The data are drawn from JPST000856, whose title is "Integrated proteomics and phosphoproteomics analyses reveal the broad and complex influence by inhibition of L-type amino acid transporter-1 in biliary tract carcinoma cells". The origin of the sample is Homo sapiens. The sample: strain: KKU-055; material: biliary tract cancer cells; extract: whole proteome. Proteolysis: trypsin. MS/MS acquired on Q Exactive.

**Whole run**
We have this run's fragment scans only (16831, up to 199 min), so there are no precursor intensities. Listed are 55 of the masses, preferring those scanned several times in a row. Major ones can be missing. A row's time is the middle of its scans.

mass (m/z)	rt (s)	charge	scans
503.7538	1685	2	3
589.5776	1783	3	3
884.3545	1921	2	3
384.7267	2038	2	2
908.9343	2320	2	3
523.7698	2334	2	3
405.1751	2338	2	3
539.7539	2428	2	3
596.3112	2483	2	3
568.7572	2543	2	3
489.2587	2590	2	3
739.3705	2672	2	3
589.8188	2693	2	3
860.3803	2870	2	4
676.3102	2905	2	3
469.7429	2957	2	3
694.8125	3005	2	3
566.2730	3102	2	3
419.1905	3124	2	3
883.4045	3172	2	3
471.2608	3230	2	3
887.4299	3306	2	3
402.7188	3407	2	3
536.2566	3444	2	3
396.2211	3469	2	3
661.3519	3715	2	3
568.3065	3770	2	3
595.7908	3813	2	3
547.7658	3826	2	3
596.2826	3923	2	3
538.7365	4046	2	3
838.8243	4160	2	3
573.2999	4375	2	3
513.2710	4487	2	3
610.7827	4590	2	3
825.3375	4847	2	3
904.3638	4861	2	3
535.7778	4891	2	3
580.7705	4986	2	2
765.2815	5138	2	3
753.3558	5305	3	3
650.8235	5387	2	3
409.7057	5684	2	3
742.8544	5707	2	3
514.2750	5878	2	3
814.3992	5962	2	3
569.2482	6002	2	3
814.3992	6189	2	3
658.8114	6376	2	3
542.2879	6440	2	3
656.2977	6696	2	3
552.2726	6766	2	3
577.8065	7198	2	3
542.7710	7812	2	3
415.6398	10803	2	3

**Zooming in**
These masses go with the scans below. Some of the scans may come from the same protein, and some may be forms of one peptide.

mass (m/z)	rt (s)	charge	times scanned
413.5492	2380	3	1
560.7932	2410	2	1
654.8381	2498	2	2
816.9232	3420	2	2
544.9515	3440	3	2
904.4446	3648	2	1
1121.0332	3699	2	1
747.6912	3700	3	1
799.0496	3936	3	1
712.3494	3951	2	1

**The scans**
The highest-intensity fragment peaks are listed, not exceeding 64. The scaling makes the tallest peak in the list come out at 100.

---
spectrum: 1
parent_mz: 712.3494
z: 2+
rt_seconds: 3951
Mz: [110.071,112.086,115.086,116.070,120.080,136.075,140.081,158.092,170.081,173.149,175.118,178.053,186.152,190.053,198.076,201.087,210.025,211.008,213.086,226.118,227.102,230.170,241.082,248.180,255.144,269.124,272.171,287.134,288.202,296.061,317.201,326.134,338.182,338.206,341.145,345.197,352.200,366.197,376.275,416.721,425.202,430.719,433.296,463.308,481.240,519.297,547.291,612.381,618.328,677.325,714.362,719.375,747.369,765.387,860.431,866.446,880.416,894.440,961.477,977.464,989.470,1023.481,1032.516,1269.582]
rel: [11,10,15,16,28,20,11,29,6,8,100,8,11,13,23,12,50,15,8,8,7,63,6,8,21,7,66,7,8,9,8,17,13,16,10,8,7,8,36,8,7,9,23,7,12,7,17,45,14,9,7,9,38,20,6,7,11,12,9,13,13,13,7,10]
Assigned peaks:
y1: 175.118
y2: 272.171
y5: 677.325
b1: 317.201
b3: 547.291
b4: 618.328
b5: 747.369
b6: 894.440
b7: 1023.481
y1-NH3: 158.092
y2-NH3: 255.144
a3: 519.297
a5: 719.375
a6: 866.446
R-NH3 immonium: 112.086
F immonium: 120.080
intact tag: 230.170
Best hit: (tmt)-STEAEFEEPR (prob. 99%)
Source protein: Alpha-2-macroglobulin receptor-associated protein (LRPAP1, P30533)

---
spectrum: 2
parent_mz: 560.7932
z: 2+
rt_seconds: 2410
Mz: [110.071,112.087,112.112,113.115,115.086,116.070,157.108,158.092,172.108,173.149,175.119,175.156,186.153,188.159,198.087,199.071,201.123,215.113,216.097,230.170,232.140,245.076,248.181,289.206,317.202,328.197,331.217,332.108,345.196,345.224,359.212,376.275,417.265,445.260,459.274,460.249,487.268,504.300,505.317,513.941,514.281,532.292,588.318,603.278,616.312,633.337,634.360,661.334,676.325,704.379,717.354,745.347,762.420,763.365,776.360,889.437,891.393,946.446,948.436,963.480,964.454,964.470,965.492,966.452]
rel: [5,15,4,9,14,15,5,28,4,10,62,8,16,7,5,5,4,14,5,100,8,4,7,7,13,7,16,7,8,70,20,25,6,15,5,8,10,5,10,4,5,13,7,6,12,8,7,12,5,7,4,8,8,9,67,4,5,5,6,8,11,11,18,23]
Assigned peaks:
y1: 175.119
y2: 232.140
y3: 345.224
y4: 460.249
y6: 676.325
b1: 317.202
b2: 445.260
b3: 532.292
b4: 661.334
b5: 776.360
b6: 889.437
y1-H2O: 157.108
y1-NH3: 158.092
y2-NH3: 215.113
y3-NH3: 328.197
b3-H2O: 514.281
a1: 289.206
a2: 417.265
a3: 504.300
a4: 633.337
int. QS-H2O: 198.087
int. QS: 216.097
int. ED: 245.076
int. SED: 332.108
R-NH3 immonium: 112.087
intact tag: 230.170
Best hit: (tmt)-SQSEDLGR (prob. 99%)
Source protein: Cell division cycle-associated protein 2 (CDCA2, Q69YH5)

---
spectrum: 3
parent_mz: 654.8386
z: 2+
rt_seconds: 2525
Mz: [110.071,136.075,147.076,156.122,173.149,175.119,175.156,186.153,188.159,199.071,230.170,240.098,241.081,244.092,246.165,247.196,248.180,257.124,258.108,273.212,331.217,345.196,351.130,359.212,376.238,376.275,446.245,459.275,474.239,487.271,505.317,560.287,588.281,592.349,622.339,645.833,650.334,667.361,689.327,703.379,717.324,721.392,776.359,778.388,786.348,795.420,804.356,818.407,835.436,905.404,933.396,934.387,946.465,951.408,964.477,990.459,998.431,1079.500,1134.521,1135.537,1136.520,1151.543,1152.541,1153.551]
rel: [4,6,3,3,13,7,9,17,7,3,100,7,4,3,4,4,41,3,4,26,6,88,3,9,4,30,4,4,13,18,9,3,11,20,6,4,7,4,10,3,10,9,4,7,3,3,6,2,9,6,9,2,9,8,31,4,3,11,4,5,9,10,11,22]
Assigned peaks:
y1: 376.275
y2: 505.317
y3: 592.349
y4: 721.392
y5: 835.436
y6: 964.477
b1: 345.196
b2: 474.239
b3: 588.281
b4: 717.324
b5: 804.356
b6: 933.396
y4-H2O: 703.379
y5-NH3: 818.407
y6-H2O: 946.465
b5-H2O: 786.348
a2: 446.245
a3: 560.287
a4: 689.327
a5: 776.359
a6: 905.404
prec-H2O^2: 645.833
intact tag: 230.170
Best hit: (tmt)-N(deam)ENESEK(tmt) (prob. 99%)
Source protein: Eukaryotic translation initiation factor 1A, Y-chromosomal (EIF1AY, O14602) (or a close relative)

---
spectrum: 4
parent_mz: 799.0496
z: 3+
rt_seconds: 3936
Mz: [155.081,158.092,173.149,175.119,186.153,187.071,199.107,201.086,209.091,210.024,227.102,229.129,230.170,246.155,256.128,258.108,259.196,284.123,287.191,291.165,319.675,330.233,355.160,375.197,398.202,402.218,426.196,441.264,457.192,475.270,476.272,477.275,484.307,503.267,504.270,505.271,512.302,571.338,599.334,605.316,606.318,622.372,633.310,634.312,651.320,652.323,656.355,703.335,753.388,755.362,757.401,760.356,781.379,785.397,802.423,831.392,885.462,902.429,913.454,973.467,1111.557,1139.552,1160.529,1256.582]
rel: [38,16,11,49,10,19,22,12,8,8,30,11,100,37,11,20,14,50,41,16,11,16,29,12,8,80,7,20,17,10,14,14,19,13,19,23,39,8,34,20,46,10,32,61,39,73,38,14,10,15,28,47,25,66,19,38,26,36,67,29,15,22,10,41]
Assigned peaks:
y1: 175.119
y2: 246.155
y3: 375.197
y7: 703.335
y8: 760.356
y9: 831.392
y10: 902.429
y11: 973.467
y14: 1256.582
b1: 287.191
b3: 441.264
b4: 512.302
b5: 599.334
b6: 656.355
b7: 785.397
b8: 913.454
b10: 1139.552
y1-NH3: 158.092
y2-NH3: 229.129
a1: 259.196
a4: 484.307
a5: 571.338
a7: 757.401
a8: 885.462
a10: 1111.557
int. GEA: 258.108
int. EPG: 284.123
int. EQP: 355.160
int. PGEAA: 426.196
intact tag: 230.170
Best hit: (tmt)-GPGASGEQPEPGEAAAGGAAEEAR (prob. 99%)
Source protein: Golgi resident protein GCP60 (ACBD3, Q9H3P7)

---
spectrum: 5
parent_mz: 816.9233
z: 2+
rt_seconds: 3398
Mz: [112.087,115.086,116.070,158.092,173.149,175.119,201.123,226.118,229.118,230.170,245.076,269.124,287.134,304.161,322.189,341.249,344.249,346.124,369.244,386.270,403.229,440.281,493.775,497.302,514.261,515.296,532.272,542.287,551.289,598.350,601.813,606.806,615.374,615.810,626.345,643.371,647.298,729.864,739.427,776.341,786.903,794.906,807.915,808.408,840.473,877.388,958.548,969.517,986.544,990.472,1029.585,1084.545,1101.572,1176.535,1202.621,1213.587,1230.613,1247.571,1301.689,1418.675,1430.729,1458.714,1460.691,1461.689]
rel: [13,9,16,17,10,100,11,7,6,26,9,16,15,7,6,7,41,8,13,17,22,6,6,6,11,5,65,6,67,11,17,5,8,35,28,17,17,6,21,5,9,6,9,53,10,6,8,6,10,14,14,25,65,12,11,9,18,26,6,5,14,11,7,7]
Assigned peaks:
y1: 175.119
y2: 304.161
y3: 403.229
y4: 532.272
y5: 647.298
y6: 776.341
y7: 877.388
y8: 990.472
y10: 1176.535
y11: 1247.571
b1: 386.270
b4: 643.371
b7: 986.544
b7^2: 493.775
b8: 1101.572
b8^2: 551.289
b9: 1230.613
b9^2: 615.810
b11: 1458.714
b11^2: 729.864
y1-NH3: 158.092
y2-NH3: 287.134
y4-H2O: 514.261
b2-NH3: 440.281
b3-NH3: 497.302
b4-NH3: 626.345
b5-NH3: 739.427
b6-NH3: 840.473
b7-NH3: 969.517
b8-NH3: 1084.545
b8-H2O^2: 542.287
b9-NH3: 1213.587
b9-H2O^2: 606.806
a4: 615.374
a7: 958.548
a9: 1202.621
a11: 1430.729
prec-H2O^2: 807.915
prec-NH3^2: 808.408
int. EV-CO: 201.123
int. EV: 229.118
int. ED: 245.076
int. TED: 346.124
R-NH3 immonium: 112.087
intact tag: 230.170
Best hit: (tmt)-RAGELTEDEVER (prob. 99%)
Source protein: Small ribosomal subunit protein uS13 (RPS18, P62269)

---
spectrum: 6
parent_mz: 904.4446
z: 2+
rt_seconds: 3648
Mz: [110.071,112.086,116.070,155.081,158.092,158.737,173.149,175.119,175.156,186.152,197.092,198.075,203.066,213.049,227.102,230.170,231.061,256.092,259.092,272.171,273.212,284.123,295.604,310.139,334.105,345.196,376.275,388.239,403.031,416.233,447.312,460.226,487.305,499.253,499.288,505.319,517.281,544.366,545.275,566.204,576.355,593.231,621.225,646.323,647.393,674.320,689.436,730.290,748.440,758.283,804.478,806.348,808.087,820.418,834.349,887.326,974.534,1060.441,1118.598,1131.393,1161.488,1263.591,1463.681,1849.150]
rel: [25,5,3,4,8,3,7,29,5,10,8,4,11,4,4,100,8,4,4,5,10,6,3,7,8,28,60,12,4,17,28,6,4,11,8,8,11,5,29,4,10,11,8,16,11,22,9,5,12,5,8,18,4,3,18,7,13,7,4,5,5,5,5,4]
Assigned peaks:
y1: 376.275
y2: 447.312
y3: 576.355
y4: 647.393
y5: 748.440
y7: 974.534
y11: 1463.681
b1: 345.196
b2: 416.233
b3: 545.275
b4: 674.320
b5: 834.349
b7: 1060.441
b8: 1161.488
a2: 388.239
a3: 517.281
a4: 646.323
a5: 806.348
intact tag: 230.170
Best hit: (tmt)-DAEEC(cam)PETAEAK(tmt) (prob. 99%)
Source protein: Serine/threonine-protein phosphatase 6 regulatory subunit 3 (PPP6R3, Q5H9R7)

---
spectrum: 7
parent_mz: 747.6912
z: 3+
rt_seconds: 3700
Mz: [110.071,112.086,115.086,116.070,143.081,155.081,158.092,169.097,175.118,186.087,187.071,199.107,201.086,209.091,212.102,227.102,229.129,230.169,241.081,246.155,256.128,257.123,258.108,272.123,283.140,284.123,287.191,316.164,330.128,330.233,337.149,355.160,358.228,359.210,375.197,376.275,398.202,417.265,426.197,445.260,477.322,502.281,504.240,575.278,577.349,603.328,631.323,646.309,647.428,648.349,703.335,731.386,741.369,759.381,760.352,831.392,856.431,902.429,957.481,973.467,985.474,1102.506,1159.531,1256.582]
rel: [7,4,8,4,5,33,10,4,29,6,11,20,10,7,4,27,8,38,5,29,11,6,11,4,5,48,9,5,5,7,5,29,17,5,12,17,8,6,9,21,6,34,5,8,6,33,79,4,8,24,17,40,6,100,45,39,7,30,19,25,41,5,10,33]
Compared with scan 4, the neutral mass is about 154.08 Da lighter. Recurring here: scan 4's y2, y3, y7, y8, y9, y10, y11 and y14. Shifted by that mass: scan 4's b4 to 358.228 (b2 here), b5 to 445.260 (b3 here), b6 to 502.281 (b4 here), b7 to 631.323 (b5 here), b8 to 759.381 (b6 here).
Assigned peaks:
y1: 175.118
y2: 246.155
y3: 375.197
y4: 504.240
y5: 575.278
y6: 646.309
y7: 703.335
y8: 760.352
y9: 831.392
y10: 902.429
y11: 973.467
y12: 1102.506
y13: 1159.531
y14: 1256.582
b1: 287.191
b2: 358.228
b3: 445.260
b4: 502.281
b5: 631.323
b6: 759.381
b7: 856.431
b8: 985.474
y1-NH3: 158.092
y2-NH3: 229.129
b6-H2O: 741.369
a2: 330.233
a3: 417.265
a5: 603.328
a6: 731.386
a8: 957.481
int. AA-CO: 115.086
int. AA: 143.081
int. PG: 155.081
int. AGG: 186.087
int. GE: 187.071
int. PE-CO: 199.107
int. EA: 201.086
int. PE-H2O: 209.091
int. PE: 227.102
int. AAGG: 257.123
int. EQ: 258.108
int. EAA: 272.123
int. EPG: 284.123
int. AEE: 330.128
int. EQP-H2O: 337.149
int. EQP: 355.160
int. PGEAA: 426.197
R-NH3 immonium: 112.086
intact tag: 230.169
Best hit: (tmt)-GASGEQPEPGEAAAGGAAEEAR (prob. 99%)
Source protein: Golgi resident protein GCP60 (ACBD3, Q9H3P7)

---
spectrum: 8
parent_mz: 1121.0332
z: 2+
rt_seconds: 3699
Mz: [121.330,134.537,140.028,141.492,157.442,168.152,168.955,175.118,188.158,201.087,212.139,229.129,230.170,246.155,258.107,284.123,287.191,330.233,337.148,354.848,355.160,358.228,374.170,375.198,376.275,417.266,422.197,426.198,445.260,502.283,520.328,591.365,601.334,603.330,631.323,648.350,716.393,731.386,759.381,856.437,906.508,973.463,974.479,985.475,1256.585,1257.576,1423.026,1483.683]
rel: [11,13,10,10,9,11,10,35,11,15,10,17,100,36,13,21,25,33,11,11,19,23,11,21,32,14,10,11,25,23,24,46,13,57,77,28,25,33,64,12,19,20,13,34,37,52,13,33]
The same neutral mass as scan 7, at another charge and at about the same time. Shared peaks include scan 7's b6, b7, b8, y1, y2, y3, y11 and y14.
Assigned peaks:
y1: 175.118
y2: 246.155
y3: 375.198
y11: 973.463
y14: 1256.585
b1: 287.191
b2: 358.228
b3: 445.260
b4: 502.283
b5: 631.323
b6: 759.381
b7: 856.437
b8: 985.475
y2-NH3: 229.129
a2: 330.233
a3: 417.266
a5: 603.330
a6: 731.386
int. EA: 201.087
int. EQ: 258.107
int. EPG: 284.123
int. EQP-H2O: 337.148
int. EQP: 355.160
int. PGEAA: 426.198
intact tag: 230.170
Best hit: (tmt)-GASGEQPEPGEAAAGGAAEEAR (prob. 99%)
Source protein: Golgi resident protein GCP60 (ACBD3, Q9H3P7)

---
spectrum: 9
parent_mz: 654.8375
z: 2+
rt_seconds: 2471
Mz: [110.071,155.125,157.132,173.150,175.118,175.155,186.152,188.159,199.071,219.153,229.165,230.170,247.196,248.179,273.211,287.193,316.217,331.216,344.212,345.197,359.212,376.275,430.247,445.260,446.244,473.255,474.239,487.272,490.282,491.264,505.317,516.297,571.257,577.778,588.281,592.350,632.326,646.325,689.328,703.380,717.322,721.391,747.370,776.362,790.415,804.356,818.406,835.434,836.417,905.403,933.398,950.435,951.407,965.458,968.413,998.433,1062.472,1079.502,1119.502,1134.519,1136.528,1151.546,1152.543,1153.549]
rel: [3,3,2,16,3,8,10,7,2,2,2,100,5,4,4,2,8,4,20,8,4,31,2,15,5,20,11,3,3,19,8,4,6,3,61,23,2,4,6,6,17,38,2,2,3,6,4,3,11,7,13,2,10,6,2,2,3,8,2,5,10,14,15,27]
Same precursor as scan 3. A modification may sit on another residue here, which would move the fragments between the two sites. The peaks in common include scan 3's b3, b4, b5, b6, y1, y2, y3 and y4.
Assigned peaks:
y1: 376.275
y2: 505.317
y3: 592.350
y4: 721.391
y5: 836.417
y6: 965.458
b1: 344.212
b2: 473.255
b3: 588.281
b4: 717.322
b5: 804.356
b6: 933.398
y4-H2O: 703.380
y5-H2O: 818.406
b3-NH3: 571.257
a1: 316.217
a2: 445.260
a4: 689.328
a5: 776.362
a6: 905.403
prec-NH3^2: 646.325
intact tag: 230.170
Best hit: (tmt)-NEN(deam)ESEK(tmt) (prob. 99%)
Source protein: Eukaryotic translation initiation factor 1A, Y-chromosomal (EIF1AY, O14602) (or a close relative)

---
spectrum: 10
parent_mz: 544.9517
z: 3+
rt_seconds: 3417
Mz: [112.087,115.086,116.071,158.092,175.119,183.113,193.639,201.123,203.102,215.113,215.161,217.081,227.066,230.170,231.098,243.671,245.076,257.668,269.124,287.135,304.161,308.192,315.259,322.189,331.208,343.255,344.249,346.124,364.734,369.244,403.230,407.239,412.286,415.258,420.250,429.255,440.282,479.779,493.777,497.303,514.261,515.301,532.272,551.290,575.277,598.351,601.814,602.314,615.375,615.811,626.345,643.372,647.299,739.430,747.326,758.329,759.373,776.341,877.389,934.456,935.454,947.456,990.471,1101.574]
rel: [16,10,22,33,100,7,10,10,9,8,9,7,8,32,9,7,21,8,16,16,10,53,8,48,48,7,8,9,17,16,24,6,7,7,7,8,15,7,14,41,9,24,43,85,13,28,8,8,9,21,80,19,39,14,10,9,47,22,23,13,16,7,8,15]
Same neutral mass as scan 5, in a different charge state and at about the same time. Recurring here: that scan's y1, y2, y3, y4, y5, y6, y7 and y8.
Assigned peaks:
y1: 175.119
y2: 304.161
y3: 403.230
y4: 532.272
y5: 647.299
y6: 776.341
y7: 877.389
y8: 990.471
b1^2: 193.639
b3^2: 257.668
b4: 643.372
b4^2: 322.189
b6^2: 429.255
b7^2: 493.777
b8: 1101.574
b8^2: 551.290
b9^2: 615.811
y1-NH3: 158.092
y2-NH3: 287.135
y4-H2O: 514.261
y6-H2O: 758.329
b2-NH3: 440.282
b3-NH3: 497.303
b4-NH3: 626.345
b5-NH3: 739.430
b6-H2O^2: 420.250
a4: 615.375
int. TE-CO: 203.102
int. ED-CO: 217.081
int. ED-H2O: 227.066
int. TE: 231.098
int. ED: 245.076
int. TED: 346.124
R-NH3 immonium: 112.087
intact tag: 230.170
Best hit: (tmt)-RAGELTEDEVER (prob. 99%)
Source protein: Small ribosomal subunit protein uS13 (RPS18, P62269)

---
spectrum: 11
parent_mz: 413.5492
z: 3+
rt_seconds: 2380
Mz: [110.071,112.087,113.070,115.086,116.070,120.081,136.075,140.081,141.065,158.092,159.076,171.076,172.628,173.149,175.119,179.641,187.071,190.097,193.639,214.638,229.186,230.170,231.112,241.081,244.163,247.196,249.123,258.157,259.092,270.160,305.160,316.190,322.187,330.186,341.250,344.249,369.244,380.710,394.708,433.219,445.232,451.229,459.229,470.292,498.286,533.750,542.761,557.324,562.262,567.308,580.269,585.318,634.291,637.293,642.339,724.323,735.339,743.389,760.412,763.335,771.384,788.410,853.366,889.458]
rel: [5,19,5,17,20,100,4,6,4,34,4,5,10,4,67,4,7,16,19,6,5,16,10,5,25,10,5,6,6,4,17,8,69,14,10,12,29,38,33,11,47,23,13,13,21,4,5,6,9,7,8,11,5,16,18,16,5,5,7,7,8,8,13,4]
Assigned peaks:
y1: 175.119
y2: 322.187
y3: 451.229
y4: 580.269
y5: 637.293
y6: 724.323
y7: 853.366
b1^2: 193.639
b2^2: 258.157
b4^2: 330.186
b5: 788.410
b5^2: 394.708
b6^2: 459.229
y1-NH3: 158.092
y2-NH3: 305.160
y3-H2O: 433.219
y4-H2O: 562.262
b2-NH3: 498.286
b3-NH3: 585.318
b4-NH3: 642.339
b5-NH3: 771.384
a5: 760.412
int. GE-CO: 159.076
int. GE: 187.071
int. EE-H2O: 241.081
int. EE: 259.092
R-NH3 immonium: 112.087
F immonium: 120.081
intact tag: 230.170
Best hit: (tmt)-RESGEEFR (prob. 99%)
Source protein: Alpha-2-macroglobulin receptor-associated protein (LRPAP1, P30533)

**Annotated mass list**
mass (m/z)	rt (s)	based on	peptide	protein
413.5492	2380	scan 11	(tmt)-RESGEEFR	LRPAP1
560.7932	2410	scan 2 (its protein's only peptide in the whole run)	(tmt)-SQSEDLGR	CDCA2 (rests on one peptide)
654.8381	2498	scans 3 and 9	(tmt)-N(deam)ENESEK(tmt)	EIF1AY (or a close relative)
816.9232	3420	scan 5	(tmt)-RAGELTEDEVER	RPS18
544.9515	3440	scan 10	(tmt)-RAGELTEDEVER	RPS18
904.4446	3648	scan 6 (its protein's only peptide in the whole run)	(tmt)-DAEEC(cam)PETAEAK(tmt)	PPP6R3 (rests on one peptide)
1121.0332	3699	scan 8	(tmt)-GASGEQPEPGEAAAGGAAEEAR	ACBD3
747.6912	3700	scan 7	(tmt)-GASGEQPEPGEAAAGGAAEEAR	ACBD3
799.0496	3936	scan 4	(tmt)-GPGASGEQPEPGEAAAGGAAEEAR	ACBD3
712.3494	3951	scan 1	(tmt)-STEAEFEEPR	LRPAP1

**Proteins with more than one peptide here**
- Scans 1 and 11: 2 peptides of Alpha-2-macroglobulin receptor-associated protein (LRPAP1, P30533). These scans cover residues 48-55 and 247-256 of its 357 residues.
- Scans 4, 7 and 8: 2 peptides of Golgi resident protein GCP60 (ACBD3, Q9H3P7). These scans cover residues 50-73 of its 528 residues.